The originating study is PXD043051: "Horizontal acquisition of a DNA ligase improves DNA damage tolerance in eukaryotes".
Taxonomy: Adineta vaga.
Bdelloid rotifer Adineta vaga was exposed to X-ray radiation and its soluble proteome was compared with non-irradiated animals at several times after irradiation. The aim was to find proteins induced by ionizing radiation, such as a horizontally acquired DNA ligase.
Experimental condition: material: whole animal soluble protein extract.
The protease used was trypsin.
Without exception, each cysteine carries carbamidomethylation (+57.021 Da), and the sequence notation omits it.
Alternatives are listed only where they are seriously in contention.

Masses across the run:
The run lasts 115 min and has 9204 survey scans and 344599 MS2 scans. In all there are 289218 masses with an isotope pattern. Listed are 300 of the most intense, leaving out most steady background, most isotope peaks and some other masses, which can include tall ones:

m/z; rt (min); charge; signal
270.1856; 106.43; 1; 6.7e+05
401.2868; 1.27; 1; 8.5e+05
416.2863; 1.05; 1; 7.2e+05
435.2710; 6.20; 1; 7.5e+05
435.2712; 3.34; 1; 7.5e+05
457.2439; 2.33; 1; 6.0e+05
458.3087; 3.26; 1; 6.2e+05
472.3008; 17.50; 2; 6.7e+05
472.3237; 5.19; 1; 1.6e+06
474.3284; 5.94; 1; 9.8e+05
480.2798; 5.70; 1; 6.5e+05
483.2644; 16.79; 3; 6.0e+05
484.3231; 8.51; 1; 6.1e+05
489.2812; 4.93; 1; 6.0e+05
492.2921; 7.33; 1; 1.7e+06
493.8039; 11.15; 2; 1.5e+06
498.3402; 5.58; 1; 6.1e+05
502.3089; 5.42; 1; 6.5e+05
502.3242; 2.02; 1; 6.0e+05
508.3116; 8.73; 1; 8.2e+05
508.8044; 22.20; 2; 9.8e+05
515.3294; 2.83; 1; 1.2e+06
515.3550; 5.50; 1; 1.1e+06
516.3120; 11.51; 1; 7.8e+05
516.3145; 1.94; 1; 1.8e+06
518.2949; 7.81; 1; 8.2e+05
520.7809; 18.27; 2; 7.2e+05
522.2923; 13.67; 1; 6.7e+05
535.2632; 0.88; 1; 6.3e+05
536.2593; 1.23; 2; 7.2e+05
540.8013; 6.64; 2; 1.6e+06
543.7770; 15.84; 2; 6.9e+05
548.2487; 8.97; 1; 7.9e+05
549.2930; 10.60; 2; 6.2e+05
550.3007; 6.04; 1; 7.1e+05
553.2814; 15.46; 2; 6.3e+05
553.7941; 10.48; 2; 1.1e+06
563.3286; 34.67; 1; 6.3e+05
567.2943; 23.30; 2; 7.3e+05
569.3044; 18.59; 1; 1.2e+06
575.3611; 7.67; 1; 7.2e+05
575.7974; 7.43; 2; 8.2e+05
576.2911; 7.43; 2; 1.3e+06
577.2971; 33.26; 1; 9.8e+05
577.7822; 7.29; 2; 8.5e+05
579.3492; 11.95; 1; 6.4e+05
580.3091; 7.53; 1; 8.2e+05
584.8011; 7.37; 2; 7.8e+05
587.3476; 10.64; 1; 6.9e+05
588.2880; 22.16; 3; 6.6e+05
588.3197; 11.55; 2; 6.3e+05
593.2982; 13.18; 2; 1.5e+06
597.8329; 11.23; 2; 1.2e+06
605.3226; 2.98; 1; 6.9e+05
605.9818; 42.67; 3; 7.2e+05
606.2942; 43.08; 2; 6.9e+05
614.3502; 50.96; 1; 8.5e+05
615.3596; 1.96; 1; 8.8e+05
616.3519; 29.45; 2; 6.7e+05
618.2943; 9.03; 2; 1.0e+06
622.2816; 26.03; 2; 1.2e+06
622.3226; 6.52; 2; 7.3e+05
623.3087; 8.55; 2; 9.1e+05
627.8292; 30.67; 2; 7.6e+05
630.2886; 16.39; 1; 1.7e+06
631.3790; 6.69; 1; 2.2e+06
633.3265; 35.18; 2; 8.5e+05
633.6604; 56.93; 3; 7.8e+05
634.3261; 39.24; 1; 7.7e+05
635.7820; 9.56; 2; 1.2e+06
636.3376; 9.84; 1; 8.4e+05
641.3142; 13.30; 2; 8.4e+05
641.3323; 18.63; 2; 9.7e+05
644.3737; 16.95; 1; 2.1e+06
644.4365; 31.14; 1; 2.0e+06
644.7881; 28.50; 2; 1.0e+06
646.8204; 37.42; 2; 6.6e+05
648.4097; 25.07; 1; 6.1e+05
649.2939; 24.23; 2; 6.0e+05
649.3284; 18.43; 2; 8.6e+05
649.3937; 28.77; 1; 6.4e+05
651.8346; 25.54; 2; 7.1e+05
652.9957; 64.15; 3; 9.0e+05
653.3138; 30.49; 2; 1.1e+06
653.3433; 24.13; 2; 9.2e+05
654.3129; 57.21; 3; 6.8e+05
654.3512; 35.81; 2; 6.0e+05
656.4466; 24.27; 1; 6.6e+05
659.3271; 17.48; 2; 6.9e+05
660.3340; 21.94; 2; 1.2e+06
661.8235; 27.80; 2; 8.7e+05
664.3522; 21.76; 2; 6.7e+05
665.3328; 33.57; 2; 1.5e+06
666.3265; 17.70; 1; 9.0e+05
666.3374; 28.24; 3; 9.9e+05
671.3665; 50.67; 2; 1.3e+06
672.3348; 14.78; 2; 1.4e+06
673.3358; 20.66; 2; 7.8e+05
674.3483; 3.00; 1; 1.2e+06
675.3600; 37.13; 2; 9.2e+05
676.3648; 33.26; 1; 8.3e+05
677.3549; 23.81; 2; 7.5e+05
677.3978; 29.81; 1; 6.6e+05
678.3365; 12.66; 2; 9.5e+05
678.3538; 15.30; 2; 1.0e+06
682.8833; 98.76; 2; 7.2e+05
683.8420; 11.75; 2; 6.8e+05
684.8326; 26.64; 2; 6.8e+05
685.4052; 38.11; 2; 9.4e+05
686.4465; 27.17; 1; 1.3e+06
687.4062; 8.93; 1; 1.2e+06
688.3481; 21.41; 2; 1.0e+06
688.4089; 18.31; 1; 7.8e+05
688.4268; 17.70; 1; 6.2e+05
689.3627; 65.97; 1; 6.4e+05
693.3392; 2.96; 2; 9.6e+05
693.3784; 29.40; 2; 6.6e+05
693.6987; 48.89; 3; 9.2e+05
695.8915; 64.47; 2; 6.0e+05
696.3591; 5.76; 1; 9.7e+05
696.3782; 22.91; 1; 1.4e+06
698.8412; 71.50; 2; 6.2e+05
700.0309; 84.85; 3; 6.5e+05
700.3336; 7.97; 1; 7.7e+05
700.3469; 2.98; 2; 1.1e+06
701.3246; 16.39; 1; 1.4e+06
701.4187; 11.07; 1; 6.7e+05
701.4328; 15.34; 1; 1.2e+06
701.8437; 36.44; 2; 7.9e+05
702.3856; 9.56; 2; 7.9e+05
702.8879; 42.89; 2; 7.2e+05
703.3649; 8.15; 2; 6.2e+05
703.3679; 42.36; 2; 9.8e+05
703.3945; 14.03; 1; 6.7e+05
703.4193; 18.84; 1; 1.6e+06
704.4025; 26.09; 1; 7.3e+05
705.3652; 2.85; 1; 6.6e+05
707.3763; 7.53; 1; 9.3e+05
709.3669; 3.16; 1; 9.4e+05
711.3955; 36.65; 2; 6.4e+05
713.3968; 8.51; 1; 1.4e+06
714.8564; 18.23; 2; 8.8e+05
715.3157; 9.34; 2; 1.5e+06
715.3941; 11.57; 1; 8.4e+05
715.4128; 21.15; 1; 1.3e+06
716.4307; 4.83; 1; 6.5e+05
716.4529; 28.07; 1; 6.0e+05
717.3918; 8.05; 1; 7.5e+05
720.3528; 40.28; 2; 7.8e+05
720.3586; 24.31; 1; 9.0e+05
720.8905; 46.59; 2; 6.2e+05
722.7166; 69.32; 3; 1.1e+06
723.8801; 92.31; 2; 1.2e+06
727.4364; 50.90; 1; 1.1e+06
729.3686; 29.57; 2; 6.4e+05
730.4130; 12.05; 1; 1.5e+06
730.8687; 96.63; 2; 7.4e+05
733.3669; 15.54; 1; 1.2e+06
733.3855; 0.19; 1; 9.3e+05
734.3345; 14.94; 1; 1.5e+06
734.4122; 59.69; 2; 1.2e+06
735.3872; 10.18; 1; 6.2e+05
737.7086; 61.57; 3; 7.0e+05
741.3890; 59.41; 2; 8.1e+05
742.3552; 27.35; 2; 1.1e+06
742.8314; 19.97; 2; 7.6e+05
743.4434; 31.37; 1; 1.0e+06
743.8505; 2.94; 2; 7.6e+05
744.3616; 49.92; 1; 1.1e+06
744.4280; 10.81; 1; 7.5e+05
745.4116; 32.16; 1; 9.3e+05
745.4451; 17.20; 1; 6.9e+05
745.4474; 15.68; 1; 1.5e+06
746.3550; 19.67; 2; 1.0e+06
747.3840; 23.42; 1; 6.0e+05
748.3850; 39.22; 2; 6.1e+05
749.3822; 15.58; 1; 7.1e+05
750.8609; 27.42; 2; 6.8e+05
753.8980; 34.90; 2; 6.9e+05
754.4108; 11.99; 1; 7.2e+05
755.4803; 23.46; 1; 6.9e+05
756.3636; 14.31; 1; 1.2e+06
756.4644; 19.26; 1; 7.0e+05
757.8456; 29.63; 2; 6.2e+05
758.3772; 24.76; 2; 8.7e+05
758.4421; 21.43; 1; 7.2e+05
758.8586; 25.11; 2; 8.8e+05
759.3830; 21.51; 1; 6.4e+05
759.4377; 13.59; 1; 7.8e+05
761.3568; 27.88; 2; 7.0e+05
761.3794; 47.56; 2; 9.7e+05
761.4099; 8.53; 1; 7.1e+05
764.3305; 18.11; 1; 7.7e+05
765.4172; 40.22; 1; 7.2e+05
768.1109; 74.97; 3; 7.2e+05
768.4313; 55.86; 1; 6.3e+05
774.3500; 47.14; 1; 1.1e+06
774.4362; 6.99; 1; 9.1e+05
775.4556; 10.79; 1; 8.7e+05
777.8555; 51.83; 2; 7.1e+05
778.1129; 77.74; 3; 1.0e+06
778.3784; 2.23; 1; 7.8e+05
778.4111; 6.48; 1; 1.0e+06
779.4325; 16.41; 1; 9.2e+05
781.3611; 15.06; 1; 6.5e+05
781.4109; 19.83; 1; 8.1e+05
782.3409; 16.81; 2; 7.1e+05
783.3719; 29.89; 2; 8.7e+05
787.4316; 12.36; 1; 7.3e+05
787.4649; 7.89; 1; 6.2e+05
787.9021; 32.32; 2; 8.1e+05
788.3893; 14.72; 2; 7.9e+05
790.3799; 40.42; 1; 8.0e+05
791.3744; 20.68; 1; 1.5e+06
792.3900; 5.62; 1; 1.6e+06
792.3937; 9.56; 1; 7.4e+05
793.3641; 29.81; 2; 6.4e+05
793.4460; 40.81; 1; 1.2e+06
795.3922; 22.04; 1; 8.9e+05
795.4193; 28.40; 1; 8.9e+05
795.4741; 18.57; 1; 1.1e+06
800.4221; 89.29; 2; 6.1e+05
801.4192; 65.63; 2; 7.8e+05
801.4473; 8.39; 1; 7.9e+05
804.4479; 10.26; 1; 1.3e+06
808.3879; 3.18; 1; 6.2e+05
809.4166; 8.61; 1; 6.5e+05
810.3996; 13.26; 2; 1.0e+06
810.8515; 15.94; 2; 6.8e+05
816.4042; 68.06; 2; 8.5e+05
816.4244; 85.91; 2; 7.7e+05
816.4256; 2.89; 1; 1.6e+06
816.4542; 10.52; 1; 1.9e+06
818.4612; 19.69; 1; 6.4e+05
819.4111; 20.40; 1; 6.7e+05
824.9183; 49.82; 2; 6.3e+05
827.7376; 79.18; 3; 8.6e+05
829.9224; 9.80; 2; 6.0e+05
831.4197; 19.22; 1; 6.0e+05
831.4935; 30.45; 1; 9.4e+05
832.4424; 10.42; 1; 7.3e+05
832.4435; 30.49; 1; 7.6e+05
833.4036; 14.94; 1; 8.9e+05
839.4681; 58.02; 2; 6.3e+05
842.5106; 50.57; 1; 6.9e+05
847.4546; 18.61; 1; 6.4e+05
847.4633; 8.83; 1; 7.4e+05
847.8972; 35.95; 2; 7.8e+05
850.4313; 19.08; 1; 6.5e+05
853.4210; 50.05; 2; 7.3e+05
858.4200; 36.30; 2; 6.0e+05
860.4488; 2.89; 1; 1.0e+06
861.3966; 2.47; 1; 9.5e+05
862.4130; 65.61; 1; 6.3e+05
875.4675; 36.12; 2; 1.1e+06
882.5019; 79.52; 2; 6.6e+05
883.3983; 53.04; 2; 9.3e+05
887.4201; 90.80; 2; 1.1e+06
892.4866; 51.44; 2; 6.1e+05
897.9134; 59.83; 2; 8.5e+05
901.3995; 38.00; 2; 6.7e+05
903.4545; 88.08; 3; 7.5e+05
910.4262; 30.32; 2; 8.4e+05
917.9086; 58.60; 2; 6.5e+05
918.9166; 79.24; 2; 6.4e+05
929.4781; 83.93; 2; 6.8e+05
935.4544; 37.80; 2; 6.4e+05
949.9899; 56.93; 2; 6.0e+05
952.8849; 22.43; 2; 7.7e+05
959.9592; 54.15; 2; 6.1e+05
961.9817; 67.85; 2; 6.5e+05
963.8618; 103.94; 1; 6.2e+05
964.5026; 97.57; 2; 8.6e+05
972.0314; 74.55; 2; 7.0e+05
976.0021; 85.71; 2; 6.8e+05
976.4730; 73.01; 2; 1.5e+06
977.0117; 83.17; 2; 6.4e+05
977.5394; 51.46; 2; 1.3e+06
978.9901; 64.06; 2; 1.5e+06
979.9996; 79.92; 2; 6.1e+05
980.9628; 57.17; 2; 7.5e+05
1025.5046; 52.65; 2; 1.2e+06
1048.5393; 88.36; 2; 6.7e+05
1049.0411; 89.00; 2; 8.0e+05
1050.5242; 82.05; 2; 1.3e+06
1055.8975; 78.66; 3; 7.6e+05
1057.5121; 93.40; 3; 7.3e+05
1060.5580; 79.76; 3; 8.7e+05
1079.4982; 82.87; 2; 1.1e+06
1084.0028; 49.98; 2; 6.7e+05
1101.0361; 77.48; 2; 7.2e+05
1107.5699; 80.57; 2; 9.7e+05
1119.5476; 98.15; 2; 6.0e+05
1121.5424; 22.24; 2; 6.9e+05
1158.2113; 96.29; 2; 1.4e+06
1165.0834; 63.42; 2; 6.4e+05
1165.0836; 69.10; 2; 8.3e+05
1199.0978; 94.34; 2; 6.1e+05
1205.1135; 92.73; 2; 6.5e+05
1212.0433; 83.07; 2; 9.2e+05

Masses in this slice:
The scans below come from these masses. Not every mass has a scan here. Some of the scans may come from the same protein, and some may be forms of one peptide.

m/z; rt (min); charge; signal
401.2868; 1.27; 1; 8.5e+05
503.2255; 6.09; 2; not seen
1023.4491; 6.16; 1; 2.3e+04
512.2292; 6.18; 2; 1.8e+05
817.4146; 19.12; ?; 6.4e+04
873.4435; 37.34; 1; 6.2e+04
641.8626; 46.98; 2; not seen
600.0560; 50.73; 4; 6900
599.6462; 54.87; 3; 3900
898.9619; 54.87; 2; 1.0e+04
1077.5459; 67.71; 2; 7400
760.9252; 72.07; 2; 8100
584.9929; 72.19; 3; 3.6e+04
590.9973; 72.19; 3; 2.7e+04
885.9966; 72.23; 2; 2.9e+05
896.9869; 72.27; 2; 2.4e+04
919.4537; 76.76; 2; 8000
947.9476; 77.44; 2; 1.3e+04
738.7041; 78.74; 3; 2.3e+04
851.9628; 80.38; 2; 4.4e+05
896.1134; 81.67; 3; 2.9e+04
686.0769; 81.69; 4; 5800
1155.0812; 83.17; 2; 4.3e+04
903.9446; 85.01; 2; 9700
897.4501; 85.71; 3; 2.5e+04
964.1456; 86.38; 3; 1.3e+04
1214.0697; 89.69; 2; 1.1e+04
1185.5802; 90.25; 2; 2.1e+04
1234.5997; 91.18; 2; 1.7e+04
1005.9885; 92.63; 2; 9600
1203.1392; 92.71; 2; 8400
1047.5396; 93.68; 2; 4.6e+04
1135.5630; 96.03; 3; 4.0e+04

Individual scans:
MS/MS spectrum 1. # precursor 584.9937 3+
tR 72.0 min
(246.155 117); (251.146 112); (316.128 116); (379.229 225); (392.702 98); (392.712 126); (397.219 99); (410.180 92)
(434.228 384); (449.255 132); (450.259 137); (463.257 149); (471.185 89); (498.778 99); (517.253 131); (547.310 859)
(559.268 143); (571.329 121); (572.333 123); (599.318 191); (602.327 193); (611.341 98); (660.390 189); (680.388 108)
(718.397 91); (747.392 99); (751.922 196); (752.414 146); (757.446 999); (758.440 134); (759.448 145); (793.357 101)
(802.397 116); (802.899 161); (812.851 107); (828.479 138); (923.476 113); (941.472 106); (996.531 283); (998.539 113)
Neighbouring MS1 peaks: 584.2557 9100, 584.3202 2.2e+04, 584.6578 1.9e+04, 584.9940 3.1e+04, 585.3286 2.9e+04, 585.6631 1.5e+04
Interpretation: IHFPLAT(-h2o)YAPIISAEK
Confidence: speculative, 35%
Other possibilities: other (fair, 65%)
Peak labels:
251.146	b2
379.229	y7²⁺
434.228	y4
463.257	b8²⁺
498.778	b9²⁺
547.310	y5
599.318	PLAT(-h2o)YA internal
611.341	PIISAE internal
660.390	y6
751.922	y14²⁺
757.446	y7
828.479	y8
996.531	b9

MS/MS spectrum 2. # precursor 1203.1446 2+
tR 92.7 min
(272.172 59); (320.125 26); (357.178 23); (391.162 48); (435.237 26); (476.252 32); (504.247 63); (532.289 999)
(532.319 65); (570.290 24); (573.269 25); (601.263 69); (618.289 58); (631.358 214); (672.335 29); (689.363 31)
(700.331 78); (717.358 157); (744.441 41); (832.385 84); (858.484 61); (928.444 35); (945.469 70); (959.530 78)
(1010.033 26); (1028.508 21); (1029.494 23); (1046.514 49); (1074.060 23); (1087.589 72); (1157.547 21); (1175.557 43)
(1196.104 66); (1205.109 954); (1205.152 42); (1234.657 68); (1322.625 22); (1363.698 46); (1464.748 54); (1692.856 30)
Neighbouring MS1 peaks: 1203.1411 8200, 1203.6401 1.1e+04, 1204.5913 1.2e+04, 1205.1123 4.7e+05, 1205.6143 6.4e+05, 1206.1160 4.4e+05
Interpretation: unknown

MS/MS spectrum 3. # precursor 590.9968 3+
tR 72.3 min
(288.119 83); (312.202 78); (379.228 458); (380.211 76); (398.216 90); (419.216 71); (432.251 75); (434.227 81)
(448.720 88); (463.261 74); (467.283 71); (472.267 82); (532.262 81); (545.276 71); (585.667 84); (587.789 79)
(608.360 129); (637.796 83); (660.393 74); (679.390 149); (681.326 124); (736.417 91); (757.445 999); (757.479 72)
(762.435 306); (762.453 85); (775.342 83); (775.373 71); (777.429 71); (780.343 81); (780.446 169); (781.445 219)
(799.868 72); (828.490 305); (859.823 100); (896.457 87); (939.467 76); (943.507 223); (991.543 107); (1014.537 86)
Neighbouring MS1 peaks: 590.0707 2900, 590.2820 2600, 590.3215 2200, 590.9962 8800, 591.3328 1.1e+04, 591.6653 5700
Interpretation: IHFPLATYAPIISAEK
Confidence: firm, 99%
Peak labels:
288.119	SAE internal
379.228	y7²⁺
380.211	b3-H2O
398.216	b3
434.227	y4
608.360	b5
660.393	y6
679.390	b6
757.445	y7
762.435	b7-H2O
780.446	b7
828.490	y8
943.507	b8
991.543	y9
1014.537	b9

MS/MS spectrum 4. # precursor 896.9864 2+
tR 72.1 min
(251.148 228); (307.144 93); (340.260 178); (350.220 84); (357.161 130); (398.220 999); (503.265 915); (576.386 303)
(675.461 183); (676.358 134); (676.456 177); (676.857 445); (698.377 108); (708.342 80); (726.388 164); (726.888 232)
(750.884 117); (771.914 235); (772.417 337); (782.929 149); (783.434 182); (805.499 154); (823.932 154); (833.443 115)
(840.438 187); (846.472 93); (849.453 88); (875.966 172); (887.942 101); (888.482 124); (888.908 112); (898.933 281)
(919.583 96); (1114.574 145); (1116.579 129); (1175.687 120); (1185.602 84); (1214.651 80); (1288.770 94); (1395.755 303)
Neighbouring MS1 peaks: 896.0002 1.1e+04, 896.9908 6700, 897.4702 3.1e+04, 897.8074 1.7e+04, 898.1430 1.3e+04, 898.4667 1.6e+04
Interpretation: IHFPLATYAPIISAEK with a sodium ion in place of a proton (+21.982 Da); the site is not settled
Confidence: tentative, 40%
Other possibilities: other (tentative, 60%)
Peak labels:
251.148	b2
398.220	b3
698.377	y13²⁺
771.914	y14²⁺
772.417	y14²⁺ 13C
823.932	b15²⁺
833.443	y8-NH3
840.438	y15²⁺
888.482	prec-NH3²⁺
1114.574	y10
1185.602	y11
1395.755	y13

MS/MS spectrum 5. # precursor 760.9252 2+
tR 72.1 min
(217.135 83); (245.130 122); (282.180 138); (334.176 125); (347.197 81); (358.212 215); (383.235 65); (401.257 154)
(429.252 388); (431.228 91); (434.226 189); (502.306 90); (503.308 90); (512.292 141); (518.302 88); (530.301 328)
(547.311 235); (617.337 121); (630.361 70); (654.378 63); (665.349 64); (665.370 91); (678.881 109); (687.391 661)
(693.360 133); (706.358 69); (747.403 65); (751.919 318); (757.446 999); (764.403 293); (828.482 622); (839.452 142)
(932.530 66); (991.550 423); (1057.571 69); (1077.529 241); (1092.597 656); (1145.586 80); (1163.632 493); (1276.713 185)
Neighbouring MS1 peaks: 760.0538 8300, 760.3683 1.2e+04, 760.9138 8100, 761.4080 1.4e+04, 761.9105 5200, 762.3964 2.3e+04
Relative to scan 3, the neutral mass is about 250.13 Da lighter. Recurring here: scan 3's y4, y7, y8 and y9. Shifted by that mass: that scan's b6 to 429.252 (b4 here), b7 to 530.301 (b5 here), b8 to 693.360 (b6 here), b9 to 764.403 (b7 here).
Interpretation: FPLATYAPIISAEK
Confidence: firm, 99%
Peak labels:
217.135	a2
245.130	b2
282.180	PLA internal
347.197	y3
358.212	b3
401.257	a4
429.252	b4
434.226	y4
502.306	a5
512.292	b5-H2O
530.301	b5
547.311	y5
665.370	a6
678.881	y13-NH3²⁺
687.391	y13²⁺
693.360	b6
751.919	prec-H2O²⁺
757.446	y7
764.403	b7
828.482	y8
991.550	y9
1092.597	y10
1163.632	y11
1276.713	y12

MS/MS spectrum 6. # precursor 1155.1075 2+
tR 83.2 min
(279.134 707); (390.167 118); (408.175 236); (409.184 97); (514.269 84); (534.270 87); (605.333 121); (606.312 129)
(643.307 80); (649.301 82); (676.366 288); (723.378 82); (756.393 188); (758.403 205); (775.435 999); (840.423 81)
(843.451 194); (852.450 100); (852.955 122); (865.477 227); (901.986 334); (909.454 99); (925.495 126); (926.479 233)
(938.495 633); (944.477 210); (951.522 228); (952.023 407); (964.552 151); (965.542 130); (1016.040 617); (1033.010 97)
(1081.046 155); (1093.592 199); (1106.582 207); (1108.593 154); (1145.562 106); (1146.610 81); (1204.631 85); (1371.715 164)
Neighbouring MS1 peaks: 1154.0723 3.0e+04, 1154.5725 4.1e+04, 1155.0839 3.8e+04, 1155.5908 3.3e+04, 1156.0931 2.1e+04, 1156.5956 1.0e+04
Interpretation: SKLEFAVYPAPQISTAVVEPY
Confidence: good, 90%
Peak labels:
279.134	y2
390.167	y3-H2O
408.175	y3
605.333	b5
606.312	y5
676.366	b6
758.403	b7-NH3
775.435	b7
843.451	b16-H2O²⁺
852.450	b16²⁺
852.955	b16²⁺ 13C
901.986	b17²⁺
938.495	b8
951.522	b18²⁺
952.023	b18²⁺ 13C
1016.040	b19²⁺
1106.582	b10
1371.715	y13

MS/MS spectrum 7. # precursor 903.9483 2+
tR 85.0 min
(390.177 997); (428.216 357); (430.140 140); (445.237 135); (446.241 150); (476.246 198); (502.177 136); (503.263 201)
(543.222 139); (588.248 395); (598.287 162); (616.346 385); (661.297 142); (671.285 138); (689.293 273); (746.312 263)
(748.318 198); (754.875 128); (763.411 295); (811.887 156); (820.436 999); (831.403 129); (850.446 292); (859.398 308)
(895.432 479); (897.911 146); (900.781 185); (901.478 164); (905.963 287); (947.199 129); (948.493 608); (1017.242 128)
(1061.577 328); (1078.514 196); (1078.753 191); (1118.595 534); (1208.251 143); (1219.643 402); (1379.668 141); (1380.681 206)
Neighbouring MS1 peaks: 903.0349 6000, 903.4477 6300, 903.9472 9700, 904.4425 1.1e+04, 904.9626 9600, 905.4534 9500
Interpretation: LADQCTGLQGFLIFHS
Confidence: firm, 99%
Peak labels:
390.177	y3
428.216	b4
446.241	LQGF internal
503.263	y4
588.248	b5
616.346	y5
661.297	a6
671.285	b6-H2O
689.293	b6
746.312	b7
763.411	y6
811.887	y14²⁺
820.436	y7
831.403	a8
859.398	b8
895.432	prec-NH3²⁺
948.493	y8
1061.577	y9
1118.595	y10
1219.643	y11
1379.668	y12
1380.681	y12 13C

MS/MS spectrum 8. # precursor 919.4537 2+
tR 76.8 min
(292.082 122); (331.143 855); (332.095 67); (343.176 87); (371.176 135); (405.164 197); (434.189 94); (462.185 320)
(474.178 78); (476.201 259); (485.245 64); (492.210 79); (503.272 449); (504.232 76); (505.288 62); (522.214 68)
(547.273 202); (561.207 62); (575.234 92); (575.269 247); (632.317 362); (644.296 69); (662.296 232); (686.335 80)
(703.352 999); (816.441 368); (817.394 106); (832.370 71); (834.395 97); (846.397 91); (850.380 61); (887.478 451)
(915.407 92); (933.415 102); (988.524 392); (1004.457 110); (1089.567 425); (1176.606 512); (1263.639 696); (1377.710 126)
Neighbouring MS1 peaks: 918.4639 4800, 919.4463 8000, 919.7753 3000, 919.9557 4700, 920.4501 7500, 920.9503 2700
Interpretation: AVCMLSSTTAIAEAWAR
Confidence: firm, 99%
Peak labels:
292.082	CM internal
331.143	b3
405.164	CML internal
434.189	a4
462.185	b4
503.272	y4
504.232	VCML internal
547.273	a5
575.269	b5
632.317	y5
644.296	b6-H2O
662.296	b6
686.335	y6-NH3
703.352	y6
816.441	y7
832.370	b8-H2O
834.395	y15²⁺
850.380	b8
887.478	y8
933.415	b9-H2O
988.524	y9
1004.457	b10-H2O
1089.567	y10
1176.606	y11
1263.639	y12

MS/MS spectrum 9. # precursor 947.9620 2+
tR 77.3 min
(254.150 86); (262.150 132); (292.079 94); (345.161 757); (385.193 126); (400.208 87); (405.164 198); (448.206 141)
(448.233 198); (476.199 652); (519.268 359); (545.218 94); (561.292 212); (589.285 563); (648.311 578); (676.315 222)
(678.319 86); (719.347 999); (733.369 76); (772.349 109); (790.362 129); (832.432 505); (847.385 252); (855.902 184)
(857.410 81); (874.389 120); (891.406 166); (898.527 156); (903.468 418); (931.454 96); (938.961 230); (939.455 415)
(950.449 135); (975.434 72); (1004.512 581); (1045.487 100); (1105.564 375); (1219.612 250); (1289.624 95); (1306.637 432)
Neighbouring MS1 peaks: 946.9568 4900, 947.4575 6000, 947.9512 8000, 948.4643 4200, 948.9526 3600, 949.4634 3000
Interpretation: ALCMLSNTTAIAEAWSR
Confidence: firm, 99%
Peak labels:
262.150	y2
292.079	CM internal
345.161	b3
405.164	LCM internal
448.206	a4
448.233	y3
476.199	b4
519.268	y4
561.292	a5
589.285	b5
648.311	y5
676.315	b6
719.347	y6
772.349	b7-H2O
790.362	b7
832.432	y7
847.385	y15-NH3²⁺
855.902	y15²⁺
874.389	b8-NH3
891.406	b8
903.468	y8
938.961	prec-H2O²⁺
939.455	prec-NH3²⁺
975.434	b9-NH3
1004.512	y9
1045.487	b10-H2O
1105.564	y10
1219.612	y11
1289.624	y12-NH3
1306.637	y12

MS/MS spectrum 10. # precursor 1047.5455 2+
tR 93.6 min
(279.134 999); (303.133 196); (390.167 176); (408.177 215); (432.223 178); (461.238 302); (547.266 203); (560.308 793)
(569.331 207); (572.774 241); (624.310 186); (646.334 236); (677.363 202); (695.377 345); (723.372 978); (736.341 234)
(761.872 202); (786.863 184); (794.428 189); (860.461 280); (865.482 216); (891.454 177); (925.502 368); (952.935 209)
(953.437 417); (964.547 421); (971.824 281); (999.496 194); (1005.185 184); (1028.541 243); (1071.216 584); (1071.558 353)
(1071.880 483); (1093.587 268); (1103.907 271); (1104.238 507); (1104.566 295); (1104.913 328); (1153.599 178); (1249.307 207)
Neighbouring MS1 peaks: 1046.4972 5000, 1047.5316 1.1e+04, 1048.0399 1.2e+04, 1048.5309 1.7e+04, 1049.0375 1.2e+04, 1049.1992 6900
Relative to scan 6, this peptide measures about 215.12 Da lighter. Recurring here: scan 6's y2 and y3. Shifted by that mass: that scan's b6 to 461.238 (b4 here), b7 to 560.308 (b5 here), b8 to 723.372 (b6 here), b10 to 891.454 (b8 here).
Interpretation: LEFAVYPAPQISTAVVEPY
Confidence: good, 90%
Peak labels:
279.134	y2
390.167	y3-H2O
408.177	y3
461.238	b4
560.308	b5
695.377	a6
723.372	b6
891.454	b8

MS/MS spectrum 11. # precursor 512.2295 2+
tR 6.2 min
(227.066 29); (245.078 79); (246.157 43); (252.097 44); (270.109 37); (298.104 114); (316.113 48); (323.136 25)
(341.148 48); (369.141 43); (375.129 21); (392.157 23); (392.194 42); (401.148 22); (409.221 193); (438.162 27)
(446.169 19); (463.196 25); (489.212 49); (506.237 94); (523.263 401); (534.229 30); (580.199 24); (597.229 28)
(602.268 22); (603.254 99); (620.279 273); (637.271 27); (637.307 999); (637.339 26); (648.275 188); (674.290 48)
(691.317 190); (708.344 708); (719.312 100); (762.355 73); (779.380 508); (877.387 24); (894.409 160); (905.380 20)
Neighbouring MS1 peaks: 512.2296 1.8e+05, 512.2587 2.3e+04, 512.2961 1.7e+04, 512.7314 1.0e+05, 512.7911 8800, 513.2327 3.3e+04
Interpretation: EDAANNYAR
Confidence: firm, 99%
Peak labels:
227.066	b2-H2O
245.078	b2
246.157	y2
298.104	b3-H2O
316.113	b3
369.141	b4-H2O
392.157	NNY internal
392.194	y3-NH3
409.221	y3
463.196	ANNY internal
506.237	y4-NH3
523.263	y4
597.229	b6-H2O
620.279	y5-NH3
637.307	y5
691.317	y6-NH3
708.344	y6
762.355	y7-NH3
779.380	y7
877.387	y8-NH3
894.409	y8

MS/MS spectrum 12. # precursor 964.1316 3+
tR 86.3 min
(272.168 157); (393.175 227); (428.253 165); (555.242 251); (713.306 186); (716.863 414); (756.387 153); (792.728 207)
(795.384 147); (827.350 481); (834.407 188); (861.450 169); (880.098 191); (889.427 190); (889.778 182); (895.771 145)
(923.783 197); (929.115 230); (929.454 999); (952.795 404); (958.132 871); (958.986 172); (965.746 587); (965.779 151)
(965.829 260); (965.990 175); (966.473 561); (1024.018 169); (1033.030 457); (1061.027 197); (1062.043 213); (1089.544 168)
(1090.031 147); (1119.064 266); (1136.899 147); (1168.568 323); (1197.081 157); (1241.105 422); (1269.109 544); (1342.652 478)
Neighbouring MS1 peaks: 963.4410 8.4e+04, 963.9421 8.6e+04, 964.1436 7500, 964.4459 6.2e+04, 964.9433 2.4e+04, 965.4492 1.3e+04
Interpretation: KLADQCTGLQGFLIFHSFGGGTGSGFTS
Confidence: good, 90%
Peak labels:
393.175	y4-H2O
428.253	b4
555.242	y6
713.306	y8
716.863	b13²⁺
827.350	y10
958.132	prec-H2O³⁺
958.986	b17²⁺
1024.018	b18-NH3²⁺
1061.027	b19²⁺
1089.544	b20²⁺
1168.568	b22²⁺
1197.081	b23²⁺
1269.109	b25²⁺
1342.652	b26²⁺

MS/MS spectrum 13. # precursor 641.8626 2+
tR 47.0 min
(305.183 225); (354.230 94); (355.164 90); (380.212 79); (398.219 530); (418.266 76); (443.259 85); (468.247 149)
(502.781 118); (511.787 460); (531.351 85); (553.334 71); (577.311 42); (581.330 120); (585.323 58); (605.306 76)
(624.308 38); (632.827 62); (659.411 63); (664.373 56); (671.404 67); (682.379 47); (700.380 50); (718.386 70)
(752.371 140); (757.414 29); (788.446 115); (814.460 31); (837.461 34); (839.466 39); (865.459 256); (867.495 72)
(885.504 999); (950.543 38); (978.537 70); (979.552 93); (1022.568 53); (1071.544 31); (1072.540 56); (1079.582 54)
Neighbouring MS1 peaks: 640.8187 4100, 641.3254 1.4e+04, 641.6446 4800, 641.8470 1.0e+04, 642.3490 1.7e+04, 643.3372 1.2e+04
Interpretation: LFHPEQLITGK
Confidence: firm, 99%
Peak labels:
305.183	y3
355.164	PEQ internal
380.212	b3-H2O
398.219	b3
418.266	y4
443.259	y8²⁺
468.247	PEQL internal
502.781	y9-H2O²⁺
511.787	y9²⁺
531.351	y5
581.330	PEQLI internal
585.323	y10²⁺
624.308	b5
659.411	y6
682.379	PEQLIT internal
752.371	b6
788.446	y7
837.461	a7
865.459	b7
867.495	y8-H2O
885.504	y8
950.543	a8
978.537	b8
1022.568	y9
1079.582	b9

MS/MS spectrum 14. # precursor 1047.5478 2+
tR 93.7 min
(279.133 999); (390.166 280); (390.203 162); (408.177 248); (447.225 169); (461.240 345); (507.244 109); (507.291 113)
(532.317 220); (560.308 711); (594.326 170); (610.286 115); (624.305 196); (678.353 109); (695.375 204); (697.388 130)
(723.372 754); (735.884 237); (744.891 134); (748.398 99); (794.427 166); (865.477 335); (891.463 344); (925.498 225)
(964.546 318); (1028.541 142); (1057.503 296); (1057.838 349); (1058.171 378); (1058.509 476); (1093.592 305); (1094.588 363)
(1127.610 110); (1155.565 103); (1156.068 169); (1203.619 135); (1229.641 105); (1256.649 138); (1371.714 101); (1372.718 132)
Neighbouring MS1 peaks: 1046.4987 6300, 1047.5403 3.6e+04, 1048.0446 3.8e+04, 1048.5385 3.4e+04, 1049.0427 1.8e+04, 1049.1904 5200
Same precursor as scan 10 and at about the same time. The peaks in common include that scan's b4, b5, b6, b8, y2 and y3.
Interpretation: LEFAVYPAPQISTAVVEPY
Confidence: firm, 99%
Peak labels:
279.133	y2
390.166	y3-H2O
390.203	b3
408.177	y3
447.225	EFAV internal
461.240	b4
507.244	y4
507.291	PAPQI internal
532.317	a5
560.308	b5
594.326	PAPQIS internal
695.375	a6
723.372	b6
891.463	b8
1203.619	y11
1229.641	b11
1256.649	y12-H2O
1371.714	y13
1372.718	y13 13C

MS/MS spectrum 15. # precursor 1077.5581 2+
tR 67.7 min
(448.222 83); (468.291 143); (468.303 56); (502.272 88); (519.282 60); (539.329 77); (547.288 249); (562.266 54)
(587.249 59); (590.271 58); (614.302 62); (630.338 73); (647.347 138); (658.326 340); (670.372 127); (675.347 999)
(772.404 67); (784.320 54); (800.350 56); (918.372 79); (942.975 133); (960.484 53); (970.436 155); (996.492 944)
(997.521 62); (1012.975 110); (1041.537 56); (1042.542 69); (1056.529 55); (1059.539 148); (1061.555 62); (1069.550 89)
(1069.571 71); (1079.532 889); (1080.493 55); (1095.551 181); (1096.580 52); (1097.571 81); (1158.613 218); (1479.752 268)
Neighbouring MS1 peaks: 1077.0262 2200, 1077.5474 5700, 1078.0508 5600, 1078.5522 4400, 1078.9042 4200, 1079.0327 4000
Interpretation: VGINYQPTSVVPGGDMAPVPR
Confidence: firm, 99%
Peak labels:
448.222	GINY internal
468.291	y4
539.329	y5
547.288	b5
647.347	a6
658.326	b6-NH3
670.372	y6
675.347	b6
772.404	b7
942.975	y18²⁺
960.484	b9
996.492	y10
1041.537	b10-H2O
1042.542	b10-H2O 13C
1059.539	b10
1095.551	y11
1158.613	b11
1479.752	y15

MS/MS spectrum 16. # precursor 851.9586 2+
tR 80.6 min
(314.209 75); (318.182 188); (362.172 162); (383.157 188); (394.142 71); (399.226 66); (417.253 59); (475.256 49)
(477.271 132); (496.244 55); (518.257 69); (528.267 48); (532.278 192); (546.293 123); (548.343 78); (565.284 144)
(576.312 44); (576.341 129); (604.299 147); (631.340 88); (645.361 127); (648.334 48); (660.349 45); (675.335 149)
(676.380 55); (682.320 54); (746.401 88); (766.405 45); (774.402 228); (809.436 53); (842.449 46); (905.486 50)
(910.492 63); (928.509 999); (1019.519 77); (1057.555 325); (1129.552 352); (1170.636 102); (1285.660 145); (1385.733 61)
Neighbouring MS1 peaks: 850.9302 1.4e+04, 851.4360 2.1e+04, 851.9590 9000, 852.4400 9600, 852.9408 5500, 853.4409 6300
Interpretation: AVFVDLEPTVIDEVR with an M+1 precursor
Confidence: good, 90%
Peak labels:
314.209	TVI internal
318.182	b3
362.172	FVD internal
417.253	b4
475.256	FVDL internal
518.257	y4
532.278	b5
631.340	y5
645.361	b6
766.405	y13²⁺
774.402	b7
842.449	prec-H2O²⁺
910.492	y8-H2O
928.509	y8
1057.555	y9
1170.636	y10
1285.660	y11

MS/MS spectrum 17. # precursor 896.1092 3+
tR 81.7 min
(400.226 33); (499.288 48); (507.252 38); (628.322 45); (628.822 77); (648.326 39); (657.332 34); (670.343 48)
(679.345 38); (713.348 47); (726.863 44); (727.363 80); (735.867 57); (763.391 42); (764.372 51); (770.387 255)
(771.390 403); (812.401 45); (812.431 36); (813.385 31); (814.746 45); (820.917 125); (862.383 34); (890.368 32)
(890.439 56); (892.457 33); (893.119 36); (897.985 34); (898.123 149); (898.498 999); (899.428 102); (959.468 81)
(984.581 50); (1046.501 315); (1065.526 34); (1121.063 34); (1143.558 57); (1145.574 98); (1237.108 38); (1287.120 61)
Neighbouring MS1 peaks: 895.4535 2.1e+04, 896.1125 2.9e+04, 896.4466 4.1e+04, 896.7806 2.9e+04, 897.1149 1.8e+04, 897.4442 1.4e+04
Interpretation: unidentified

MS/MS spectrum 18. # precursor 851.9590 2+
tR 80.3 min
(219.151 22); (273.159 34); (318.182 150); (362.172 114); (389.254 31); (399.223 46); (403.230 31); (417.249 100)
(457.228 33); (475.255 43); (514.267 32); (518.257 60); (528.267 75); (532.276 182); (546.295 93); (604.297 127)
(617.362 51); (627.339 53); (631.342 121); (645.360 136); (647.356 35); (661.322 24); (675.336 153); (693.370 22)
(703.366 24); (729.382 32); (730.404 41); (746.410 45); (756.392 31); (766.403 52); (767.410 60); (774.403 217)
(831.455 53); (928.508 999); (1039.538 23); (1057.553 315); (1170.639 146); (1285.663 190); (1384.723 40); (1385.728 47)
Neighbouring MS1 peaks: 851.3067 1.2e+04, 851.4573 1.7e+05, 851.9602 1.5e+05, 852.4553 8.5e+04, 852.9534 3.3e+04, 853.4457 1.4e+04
Interpretation: AVFVDLEPTVIDEVR with an M+1 precursor
Confidence: good, 90%
Peak labels:
318.182	b3
362.172	FVD internal
389.254	a4
403.230	y3
417.249	b4
457.228	VDLE internal
475.255	FVDL internal
514.267	b5-H2O
518.257	y4
532.276	b5
617.362	a6
631.342	y5
645.360	b6
730.404	y6
746.410	a7
756.392	b7-H2O
766.403	y13²⁺
774.403	b7
831.455	y7
928.508	y8
1039.538	y9-H2O
1057.553	y9
1170.639	y10
1285.663	y11
1384.723	y12
1385.728	y12 13C

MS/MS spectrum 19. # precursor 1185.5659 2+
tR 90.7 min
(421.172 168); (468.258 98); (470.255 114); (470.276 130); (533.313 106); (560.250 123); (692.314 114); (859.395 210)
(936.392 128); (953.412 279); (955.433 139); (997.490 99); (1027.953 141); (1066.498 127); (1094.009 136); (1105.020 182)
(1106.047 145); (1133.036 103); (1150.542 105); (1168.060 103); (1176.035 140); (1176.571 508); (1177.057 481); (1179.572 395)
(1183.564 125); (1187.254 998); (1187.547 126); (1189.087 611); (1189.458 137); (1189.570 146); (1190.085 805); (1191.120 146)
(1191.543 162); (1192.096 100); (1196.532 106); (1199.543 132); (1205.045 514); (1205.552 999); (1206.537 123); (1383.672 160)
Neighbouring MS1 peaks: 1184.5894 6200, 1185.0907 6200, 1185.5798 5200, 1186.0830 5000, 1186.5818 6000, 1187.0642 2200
Compared with scan 7, this peptide measures about 563.24 Da heavier. The peaks in common include scan 7's b8. Shifted by that mass: scan 7's y3 to 953.412 (y10 here), y4 to 1066.498 (y11 here), y5 to 1179.572 (y12 here), y7 to 1383.672 (y14 here).
Interpretation: LADQCTGLQGFLIFHSFGGGTGS
Confidence: good, 90%
Peak labels:
859.395	b8
953.412	y10
1066.498	y11
1133.036	b22²⁺
1176.571	prec-H2O²⁺
1177.057	prec-NH3²⁺
1179.572	y12
1191.543	b11
1383.672	y14

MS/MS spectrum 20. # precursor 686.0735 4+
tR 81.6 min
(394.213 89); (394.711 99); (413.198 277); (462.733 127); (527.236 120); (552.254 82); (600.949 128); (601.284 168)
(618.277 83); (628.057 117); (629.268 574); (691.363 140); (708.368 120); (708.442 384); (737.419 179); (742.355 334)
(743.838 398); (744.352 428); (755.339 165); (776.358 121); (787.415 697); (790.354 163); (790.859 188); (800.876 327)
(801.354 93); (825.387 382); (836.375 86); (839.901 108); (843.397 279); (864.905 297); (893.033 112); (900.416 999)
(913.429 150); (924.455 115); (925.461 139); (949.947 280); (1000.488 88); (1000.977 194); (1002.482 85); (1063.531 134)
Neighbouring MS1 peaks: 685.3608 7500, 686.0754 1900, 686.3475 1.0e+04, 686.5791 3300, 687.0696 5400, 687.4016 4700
Interpretation: AYHEQLTVAEITNAVFEPANQMVK with a calcium ion in place of two protons (+37.947 Da); the site is not settled
Confidence: tentative, 40%
Other possibilities: other (tentative, 60%)
Peak labels:
394.213	y7²⁺
413.198	b7-H2O²⁺
462.733	b8-H2O²⁺
629.268	b5
742.355	b6
787.415	y7
790.354	b14²⁺
790.859	b14²⁺ 13C
825.387	b7-H2O
839.901	b15²⁺
843.397	b7
864.905	y15²⁺
900.416	y16²⁺
913.429	b16²⁺
924.455	b8-H2O
949.947	y17²⁺
1000.488	y18²⁺
1063.531	y9

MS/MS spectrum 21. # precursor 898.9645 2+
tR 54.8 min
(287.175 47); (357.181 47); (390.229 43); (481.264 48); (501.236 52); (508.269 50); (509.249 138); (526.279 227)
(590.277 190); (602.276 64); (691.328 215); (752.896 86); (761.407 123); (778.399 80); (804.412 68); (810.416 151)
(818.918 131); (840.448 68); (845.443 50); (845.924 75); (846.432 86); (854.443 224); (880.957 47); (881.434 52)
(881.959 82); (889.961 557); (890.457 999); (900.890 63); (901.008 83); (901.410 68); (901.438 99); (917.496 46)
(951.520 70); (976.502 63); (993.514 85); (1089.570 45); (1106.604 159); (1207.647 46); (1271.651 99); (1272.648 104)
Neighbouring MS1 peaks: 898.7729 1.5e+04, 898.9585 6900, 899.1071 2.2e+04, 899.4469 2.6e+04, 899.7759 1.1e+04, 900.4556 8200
Interpretation: QLFHPEQLITGKEDAA
Confidence: firm, 99%
Peak labels:
508.269	b4-H2O
509.249	b4-NH3
526.279	b4
590.277	y6
691.328	y7
752.896	b13-NH3²⁺
761.407	b13²⁺
778.399	y14²⁺
804.412	y8
810.416	b14-NH3²⁺
818.918	b14²⁺
845.443	b15-H2O²⁺
845.924	b15-NH3²⁺
846.432	b15-NH3²⁺ 13C
854.443	b15²⁺
889.961	prec-H2O²⁺
890.457	prec-NH3²⁺
917.496	y9
976.502	b8-NH3
993.514	b8
1089.570	b9-NH3
1106.604	b9
1207.647	b10
1271.651	y12
1272.648	y12 13C

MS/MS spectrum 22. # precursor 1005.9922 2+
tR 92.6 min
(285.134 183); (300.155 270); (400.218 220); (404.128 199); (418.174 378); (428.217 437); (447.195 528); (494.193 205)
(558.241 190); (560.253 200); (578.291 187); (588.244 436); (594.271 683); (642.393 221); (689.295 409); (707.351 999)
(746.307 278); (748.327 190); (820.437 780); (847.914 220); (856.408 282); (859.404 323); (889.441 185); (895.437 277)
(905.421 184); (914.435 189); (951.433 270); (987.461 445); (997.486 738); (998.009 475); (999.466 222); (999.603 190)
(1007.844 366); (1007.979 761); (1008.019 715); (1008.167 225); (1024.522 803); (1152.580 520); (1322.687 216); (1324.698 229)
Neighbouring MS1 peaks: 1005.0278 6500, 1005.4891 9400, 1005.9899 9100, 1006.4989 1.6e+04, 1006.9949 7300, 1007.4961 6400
Compared with scan 7, the neutral mass is about 204.09 Da heavier. Shared peaks include that scan's b4, b5, b6, b7 and b8. Shifted by that mass: that scan's y3 to 594.271 (y5 here), y4 to 707.351 (y6 here), y5 to 820.437 (y7 here), y7 to 1024.522 (y9 here), y8 to 1152.580 (y10 here).
Interpretation: LADQCTGLQGFLIFHSFG
Confidence: firm, 99%
Peak labels:
285.134	FH internal
300.155	b3
400.218	a4
428.217	b4
447.195	y4
560.253	a5
588.244	b5
594.271	y5
689.295	b6
707.351	y6
746.307	b7
820.437	y7
847.914	y15-NH3²⁺
856.408	y15²⁺
859.404	b8
905.421	y16-NH3²⁺
987.461	b9
997.486	prec-NH3²⁺
1024.522	y9
1152.580	y10
1322.687	y12

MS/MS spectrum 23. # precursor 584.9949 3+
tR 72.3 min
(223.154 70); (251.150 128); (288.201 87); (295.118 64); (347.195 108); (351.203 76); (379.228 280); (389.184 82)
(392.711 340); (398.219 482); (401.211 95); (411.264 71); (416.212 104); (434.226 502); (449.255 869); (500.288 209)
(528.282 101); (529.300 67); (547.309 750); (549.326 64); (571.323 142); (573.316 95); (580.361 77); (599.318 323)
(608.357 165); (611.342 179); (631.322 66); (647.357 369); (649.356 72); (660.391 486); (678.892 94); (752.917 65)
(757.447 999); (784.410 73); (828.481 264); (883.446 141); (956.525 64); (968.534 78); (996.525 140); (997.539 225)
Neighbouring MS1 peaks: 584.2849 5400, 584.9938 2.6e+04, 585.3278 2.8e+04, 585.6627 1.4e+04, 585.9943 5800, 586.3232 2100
Compared with scan 3, the neutral mass is about 18.01 Da lighter. Recurring here: scan 3's b3, b5, y4, y6, y7, y7²⁺ and y8. Shifted by that mass: that scan's b9 to 996.525.
Interpretation: IHFPLAT(-h2o)YAPIISAEK
Confidence: good, 85%
Other possibilities: other (speculative, 15%)
Peak labels:
223.154	a2
251.150	b2
347.195	y3
379.228	y7²⁺
389.184	AT(-h2o)YA internal
398.219	b3
411.264	PIIS internal
416.212	y4-H2O
434.226	y4
528.282	PLAT(-h2o)Y internal
529.300	y5-H2O
547.309	y5
573.316	y11²⁺
580.361	a5
599.318	PLAT(-h2o)YA internal
608.357	b5
611.342	PIISAE internal
660.391	y6
757.447	y7
828.481	y8
968.534	a9
996.525	b9

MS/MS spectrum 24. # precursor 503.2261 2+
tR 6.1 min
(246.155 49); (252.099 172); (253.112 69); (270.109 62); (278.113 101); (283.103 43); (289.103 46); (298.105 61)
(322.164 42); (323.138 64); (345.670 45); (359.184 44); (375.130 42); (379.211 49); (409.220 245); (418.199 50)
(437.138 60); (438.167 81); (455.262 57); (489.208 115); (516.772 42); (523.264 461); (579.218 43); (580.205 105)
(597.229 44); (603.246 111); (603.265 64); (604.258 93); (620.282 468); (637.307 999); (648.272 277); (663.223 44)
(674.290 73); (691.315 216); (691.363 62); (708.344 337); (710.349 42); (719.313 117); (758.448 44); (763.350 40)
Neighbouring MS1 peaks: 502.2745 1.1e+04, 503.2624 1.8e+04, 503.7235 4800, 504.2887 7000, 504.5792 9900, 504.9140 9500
Interpretation: ED(-h2o)AANNYAR
Confidence: tentative, 45%
Other possibilities: E(-h2o)DAANNYAR (tentative, 40%)
Localization is not certain.
Peak labels for the leading candidate:
246.155	y2
270.109	a3
278.113	NY internal
298.105	b3
409.220	y3
523.264	y4
579.218	b6-H2O
580.205	b6-NH3
597.229	b6
620.282	y5-NH3
637.307	y5
691.315	y6-NH3
708.344	y6

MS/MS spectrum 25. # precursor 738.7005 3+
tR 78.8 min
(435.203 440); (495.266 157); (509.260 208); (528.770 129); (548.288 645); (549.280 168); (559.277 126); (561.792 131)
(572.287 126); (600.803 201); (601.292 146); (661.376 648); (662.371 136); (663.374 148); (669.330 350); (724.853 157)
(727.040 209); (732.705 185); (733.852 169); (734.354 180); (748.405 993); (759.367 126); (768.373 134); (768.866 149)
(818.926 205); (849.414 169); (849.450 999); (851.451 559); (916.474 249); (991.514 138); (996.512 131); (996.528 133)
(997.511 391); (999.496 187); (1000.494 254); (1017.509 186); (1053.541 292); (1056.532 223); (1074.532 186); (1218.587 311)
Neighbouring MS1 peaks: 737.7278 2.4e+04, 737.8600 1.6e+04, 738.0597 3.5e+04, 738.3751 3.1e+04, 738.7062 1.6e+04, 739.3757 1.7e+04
Interpretation: LIFHSFGGGTGSGFTSLLMER
Confidence: firm, 99%
Peak labels:
435.203	y3
509.260	b10²⁺
528.770	b11-H2O²⁺
548.288	y4
561.792	y10-H2O²⁺
572.287	b12-H2O²⁺
600.803	b13-H2O²⁺
661.376	y5
669.330	y13-H2O²⁺
724.853	b15-H2O²⁺
732.705	prec-H2O³⁺
733.852	b15²⁺
734.354	b15²⁺ 13C
748.405	y6
768.373	b16-H2O²⁺
849.450	y7
916.474	b9
996.512	y8
999.496	b10-H2O
1017.509	b10
1053.541	y9
1056.532	b11-H2O
1074.532	b11
1218.587	b13

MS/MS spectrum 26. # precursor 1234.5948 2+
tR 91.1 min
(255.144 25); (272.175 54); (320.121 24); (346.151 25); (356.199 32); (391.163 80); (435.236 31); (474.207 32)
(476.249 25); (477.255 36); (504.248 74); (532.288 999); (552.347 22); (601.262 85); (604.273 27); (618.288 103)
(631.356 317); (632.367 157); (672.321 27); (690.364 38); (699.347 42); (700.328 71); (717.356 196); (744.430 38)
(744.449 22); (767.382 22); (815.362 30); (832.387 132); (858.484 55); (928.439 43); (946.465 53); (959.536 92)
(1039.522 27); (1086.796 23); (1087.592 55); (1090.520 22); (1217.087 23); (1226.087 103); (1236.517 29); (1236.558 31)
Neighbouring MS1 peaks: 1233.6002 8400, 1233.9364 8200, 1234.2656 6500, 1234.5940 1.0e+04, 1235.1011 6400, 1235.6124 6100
Interpretation: FDGALNVDLCEFQTNLVPYPR
Confidence: firm, 99%
Peak labels:
255.144	y2-NH3
272.175	y2
320.121	b3
391.163	b4
435.236	y3
476.249	a5
504.248	b5
532.288	y4
601.262	b6-NH3
618.288	b6
631.356	y5
699.347	b7-H2O
700.328	b7-NH3
717.356	b7
744.449	y6
815.362	b8-NH3
832.387	b8
858.484	y7
928.439	b9-NH3
959.536	y8
1039.522	y17²⁺
1087.592	y9
1226.087	prec-NH3²⁺

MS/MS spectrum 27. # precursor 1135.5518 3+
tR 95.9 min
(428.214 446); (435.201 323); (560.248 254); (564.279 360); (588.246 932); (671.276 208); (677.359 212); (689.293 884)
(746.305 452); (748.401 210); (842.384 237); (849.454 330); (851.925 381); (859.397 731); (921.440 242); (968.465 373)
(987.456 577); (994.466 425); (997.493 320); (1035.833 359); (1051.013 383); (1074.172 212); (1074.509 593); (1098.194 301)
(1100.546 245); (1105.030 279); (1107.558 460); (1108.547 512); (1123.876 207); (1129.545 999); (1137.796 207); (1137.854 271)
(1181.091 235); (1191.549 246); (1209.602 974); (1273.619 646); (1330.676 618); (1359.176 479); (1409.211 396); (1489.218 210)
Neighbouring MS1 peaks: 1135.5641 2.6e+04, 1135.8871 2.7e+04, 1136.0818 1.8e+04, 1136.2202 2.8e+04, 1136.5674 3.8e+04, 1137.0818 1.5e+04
Against scan 25, this peptide measures about 1190.55 Da heavier. The peaks in common include that scan's y3, y6 and y7.
Interpretation: LADQCTGLQGFLIFHSFGGGTGSGFTSLLMER
Confidence: good, 90%
Peak labels:
428.214	b4
435.201	y3
560.248	a5
588.246	b5
671.276	b6-H2O
689.293	b6
746.305	b7
748.401	y6
842.384	b8-NH3
849.454	y7
859.397	b8
968.465	b17²⁺
987.456	b9
994.466	y19²⁺
1035.833	y29³⁺
1051.013	y20²⁺
1074.172	y30³⁺
1074.509	y30³⁺ 13C
1107.558	y21²⁺
1129.545	prec-H2O³⁺
1181.091	y22²⁺
1191.549	b11
1209.602	y23²⁺
1273.619	y24²⁺
1409.211	y27²⁺
1489.218	y28²⁺

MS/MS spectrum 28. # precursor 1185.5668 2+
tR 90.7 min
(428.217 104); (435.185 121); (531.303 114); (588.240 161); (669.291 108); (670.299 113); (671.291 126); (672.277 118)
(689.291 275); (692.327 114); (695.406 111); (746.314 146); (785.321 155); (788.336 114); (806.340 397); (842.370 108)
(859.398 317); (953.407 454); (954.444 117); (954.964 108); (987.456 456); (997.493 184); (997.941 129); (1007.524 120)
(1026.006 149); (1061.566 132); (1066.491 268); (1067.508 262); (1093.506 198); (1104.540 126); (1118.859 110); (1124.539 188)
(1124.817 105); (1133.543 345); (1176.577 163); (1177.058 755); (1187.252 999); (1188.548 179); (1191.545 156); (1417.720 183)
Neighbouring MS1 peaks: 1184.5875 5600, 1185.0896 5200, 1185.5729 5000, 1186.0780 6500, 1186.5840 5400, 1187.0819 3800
The same precursor as scan 19 and at about the same time. Shared peaks include that scan's b8, b11, y10 and y11.
Interpretation: LADQCTGLQGFLIFHSFGGGTGS
Confidence: firm, 99%
Peak labels:
428.217	b4
435.185	y6
588.240	b5
669.291	y8
671.291	b6-H2O
672.277	b6-NH3
689.291	b6
692.327	y14²⁺
746.314	b7
788.336	y9-H2O
806.340	y9
842.370	b8-NH3
859.398	b8
953.407	y10
987.456	b9
1066.491	y11
1093.506	y21²⁺
1104.540	b21²⁺
1124.539	b22-NH3²⁺
1176.577	prec-H2O²⁺
1177.058	prec-NH3²⁺
1191.545	b11
1417.720	b13

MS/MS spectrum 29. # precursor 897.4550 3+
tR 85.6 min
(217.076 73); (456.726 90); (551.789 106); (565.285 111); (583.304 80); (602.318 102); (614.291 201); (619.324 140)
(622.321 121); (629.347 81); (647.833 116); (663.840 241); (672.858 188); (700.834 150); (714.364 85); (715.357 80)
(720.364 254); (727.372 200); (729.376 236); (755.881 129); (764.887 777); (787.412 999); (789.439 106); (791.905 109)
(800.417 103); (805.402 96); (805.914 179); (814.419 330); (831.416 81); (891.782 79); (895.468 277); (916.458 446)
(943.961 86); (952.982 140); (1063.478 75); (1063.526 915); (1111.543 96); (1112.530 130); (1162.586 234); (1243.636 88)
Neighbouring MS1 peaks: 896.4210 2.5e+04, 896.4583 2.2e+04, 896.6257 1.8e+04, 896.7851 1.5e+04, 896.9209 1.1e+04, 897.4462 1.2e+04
Interpretation: AYHELLSVSEITNAVFEPANQMVK
Confidence: good, 90%
Peak labels:
565.285	b10²⁺
614.291	b5
619.324	y5
720.364	b13-H2O²⁺
727.372	b6
729.376	b13²⁺
755.881	b14-H2O²⁺
764.887	b14²⁺
787.412	y7
805.402	b15-H2O²⁺
805.914	b15-NH3²⁺
814.419	b7
891.782	prec-NH3³⁺
895.468	b8-H2O
916.458	y8
943.961	b17-NH3²⁺
1063.526	y9
1111.543	b10-H2O
1162.586	y10

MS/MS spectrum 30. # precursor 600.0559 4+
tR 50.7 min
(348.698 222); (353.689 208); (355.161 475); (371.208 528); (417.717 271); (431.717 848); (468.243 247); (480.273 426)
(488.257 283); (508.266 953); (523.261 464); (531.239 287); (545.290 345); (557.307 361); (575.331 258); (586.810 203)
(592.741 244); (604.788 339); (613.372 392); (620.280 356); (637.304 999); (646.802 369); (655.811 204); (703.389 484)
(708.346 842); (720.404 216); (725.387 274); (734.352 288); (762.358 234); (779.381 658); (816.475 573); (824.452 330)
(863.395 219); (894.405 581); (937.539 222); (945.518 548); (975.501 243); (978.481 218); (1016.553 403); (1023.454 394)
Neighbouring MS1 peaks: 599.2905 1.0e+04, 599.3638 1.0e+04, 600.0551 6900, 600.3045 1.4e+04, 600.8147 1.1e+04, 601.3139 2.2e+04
Against scan 11, the neutral mass is about 1373.75 Da heavier. The peaks in common include that scan's y4, y5, y6, y7 and y8.
Interpretation: QLFHPE(-h2o)QLITGKEDAANNYAR
Confidence: tentative, 60%
Other possibilities: QLFHPEQLIT(-h2o)GKEDAANNYAR (speculative, 15%); other (speculative, 25%)
Localization is not certain.
Peak labels for the leading candidate:
371.208	b3-H2O
431.717	b7²⁺
488.257	b8²⁺
508.266	b4-H2O
523.261	y4
586.810	b10-NH3²⁺
604.788	y11²⁺
620.280	y5-NH3
637.304	y5
646.802	y12-NH3²⁺
708.346	y6
734.352	b6
762.358	y7-NH3
779.381	y7
894.405	y8
975.501	b8
1023.454	y9

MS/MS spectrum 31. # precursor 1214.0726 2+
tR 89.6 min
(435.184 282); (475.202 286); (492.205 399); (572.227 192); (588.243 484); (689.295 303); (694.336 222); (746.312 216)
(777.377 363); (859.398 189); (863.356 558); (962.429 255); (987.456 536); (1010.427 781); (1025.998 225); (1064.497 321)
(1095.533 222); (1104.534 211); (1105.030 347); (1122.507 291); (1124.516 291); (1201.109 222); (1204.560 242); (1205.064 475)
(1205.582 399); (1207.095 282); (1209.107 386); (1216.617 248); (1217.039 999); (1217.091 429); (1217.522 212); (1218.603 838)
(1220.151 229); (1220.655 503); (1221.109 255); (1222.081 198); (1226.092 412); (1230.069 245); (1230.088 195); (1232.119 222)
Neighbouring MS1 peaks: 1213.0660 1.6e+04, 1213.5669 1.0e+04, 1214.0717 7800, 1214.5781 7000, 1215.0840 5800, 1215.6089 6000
Against scan 28, this peptide measures about 57.01 Da heavier. Shared peaks include scan 28's b5, b6, b7, b8, b9 and b21²⁺. Moved by the same mass: scan 28's y6 to 492.205 (y7 here), y9 to 863.356 (y10 here), y10 to 1010.427 (y11 here).
Interpretation: LADQCTGLQGFLIFHSFGGGTGSG
Confidence: good, 90%
Peak labels:
435.184	y6
492.205	y7
588.243	b5
689.295	b6
746.312	b7
859.398	b8
863.356	y10
987.456	b9
1010.427	y11
1064.497	y21²⁺
1095.533	b21-H2O²⁺
1104.534	b21²⁺
1105.030	b21²⁺ 13C
1124.516	b22-NH3²⁺
1205.064	prec-H2O²⁺
1218.603	y13-H2O

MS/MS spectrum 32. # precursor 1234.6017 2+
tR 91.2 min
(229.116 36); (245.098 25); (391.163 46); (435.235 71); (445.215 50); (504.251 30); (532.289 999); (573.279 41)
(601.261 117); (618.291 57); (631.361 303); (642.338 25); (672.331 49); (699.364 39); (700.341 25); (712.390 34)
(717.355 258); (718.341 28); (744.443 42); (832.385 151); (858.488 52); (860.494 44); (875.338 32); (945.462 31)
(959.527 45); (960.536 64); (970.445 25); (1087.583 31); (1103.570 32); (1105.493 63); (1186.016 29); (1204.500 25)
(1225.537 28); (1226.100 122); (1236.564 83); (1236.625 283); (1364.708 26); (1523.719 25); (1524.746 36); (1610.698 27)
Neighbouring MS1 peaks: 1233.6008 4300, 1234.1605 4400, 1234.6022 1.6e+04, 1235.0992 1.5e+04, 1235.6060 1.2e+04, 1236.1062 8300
The same precursor as scan 26 and at about the same time. Shared peaks include that scan's b8, y3, y4, y5, y6, y7, y8 and y9.
Interpretation: FDGALNVDLCEFQTNLVPYPR
Confidence: firm, 99%
Peak labels:
391.163	b4
435.235	y3
504.251	b5
532.289	y4
601.261	b6-NH3
618.291	b6
631.361	y5
700.341	b7-NH3
717.355	b7
744.443	y6
832.385	b8
858.488	y7
945.462	b9
959.527	y8
1087.583	y9
1103.570	y19²⁺
1105.493	b10
1226.100	prec-NH3²⁺
1523.719	y12
1610.698	b14

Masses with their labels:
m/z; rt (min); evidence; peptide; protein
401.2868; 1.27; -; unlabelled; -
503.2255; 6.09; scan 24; ED(-h2o)AANNYAR (site uncertain); Tubulin alpha chain (A0A814BVU2)
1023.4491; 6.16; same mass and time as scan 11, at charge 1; EDAANNYAR; Tubulin alpha chain (A0A814BVU2)
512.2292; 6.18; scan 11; EDAANNYAR; Tubulin alpha chain (A0A814BVU2)
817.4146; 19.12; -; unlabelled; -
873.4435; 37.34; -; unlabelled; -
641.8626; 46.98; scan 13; LFHPEQLITGK; Tubulin alpha chain (A0A814BVU2)
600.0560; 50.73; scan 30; QLFHPE(-h2o)QLITGKEDAANNYAR (uncertain); Tubulin alpha chain (A0A814BVU2), if the peptide is right
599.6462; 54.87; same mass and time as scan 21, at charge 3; QLFHPEQLITGKEDAA; Tubulin alpha chain (A0A814BVU2)
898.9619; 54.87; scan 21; QLFHPEQLITGKEDAA; Tubulin alpha chain (A0A814BVU2)
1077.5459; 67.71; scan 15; VGINYQPTSVVPGGDMAPVPR; a variant or close relative of Tubulin alpha chain (A0A814BVU2)
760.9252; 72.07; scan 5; FPLATYAPIISAEK; Tubulin alpha chain (A0A814BVU2)
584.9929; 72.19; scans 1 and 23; IHFPLAT(-h2o)YAPIISAEK; Tubulin alpha chain (A0A814BVU2)
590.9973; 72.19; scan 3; IHFPLATYAPIISAEK; Tubulin alpha chain (A0A814BVU2)
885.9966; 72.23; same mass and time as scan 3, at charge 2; IHFPLATYAPIISAEK; Tubulin alpha chain (A0A814BVU2)
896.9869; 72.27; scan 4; IHFPLATYAPIISAEK, carrying a sodium ion in place of a proton (+21.982 Da) at an undetermined site (only a guess); Tubulin alpha chain (A0A814BVU2), if the peptide is right
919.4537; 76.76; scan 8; AVCMLSSTTAIAEAWAR; a variant or close relative of Tubulin alpha chain (A0A814BVU2)
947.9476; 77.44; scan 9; ALCMLSNTTAIAEAWSR; a variant or close relative of Tubulin alpha chain (A0A814BVU2)
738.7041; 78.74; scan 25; LIFHSFGGGTGSGFTSLLMER; Tubulin alpha chain (A0A814BVU2)
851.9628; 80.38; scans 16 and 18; AVFVDLEPTVIDEVR with an M+1 precursor; Tubulin alpha chain (A0A814BVU2)
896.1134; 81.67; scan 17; unlabelled; -
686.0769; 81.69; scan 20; AYHEQLTVAEITNAVFEPANQMVK, carrying a calcium ion in place of two protons (+37.947 Da) at an undetermined site (only a guess); Tubulin alpha chain (A0A814BVU2), if the peptide is right
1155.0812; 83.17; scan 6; SKLEFAVYPAPQISTAVVEPY; Tubulin alpha chain (A0A814BVU2)
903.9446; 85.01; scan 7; LADQCTGLQGFLIFHS; Tubulin alpha chain (A0A814BVU2)
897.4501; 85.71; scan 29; AYHELLSVSEITNAVFEPANQMVK; a variant or close relative of Tubulin alpha chain (A0A814BVU2)
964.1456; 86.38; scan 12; KLADQCTGLQGFLIFHSFGGGTGSGFTS; Tubulin alpha chain (A0A814BVU2)
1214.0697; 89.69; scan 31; LADQCTGLQGFLIFHSFGGGTGSG; Tubulin alpha chain (A0A814BVU2)
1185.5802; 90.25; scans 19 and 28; LADQCTGLQGFLIFHSFGGGTGS; Tubulin alpha chain (A0A814BVU2)
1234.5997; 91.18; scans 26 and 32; FDGALNVDLCEFQTNLVPYPR; a variant or close relative of Tubulin alpha chain (A0A814BVU2)
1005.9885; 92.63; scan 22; LADQCTGLQGFLIFHSFG; Tubulin alpha chain (A0A814BVU2)
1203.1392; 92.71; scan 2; unlabelled; -
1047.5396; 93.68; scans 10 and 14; LEFAVYPAPQISTAVVEPY; Tubulin alpha chain (A0A814BVU2)
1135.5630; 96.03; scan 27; LADQCTGLQGFLIFHSFGGGTGSGFTSLLMER; Tubulin alpha chain (A0A814BVU2)

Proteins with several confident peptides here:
- Scans 3, 5, 6, 7, 8, 9, 10, 11, 12, 13, 14, 15, 16, 18, 19, 21, 22, 23, 24, 25, 26, 27, 28, 29, 31 and 32: 20 peptides of Tubulin alpha chain (EDS130_LOCUS11318, A0A814BVU2, Adineta ricciae) or of its close relatives. Scans 1, 4, 20 and 30 may belong here too.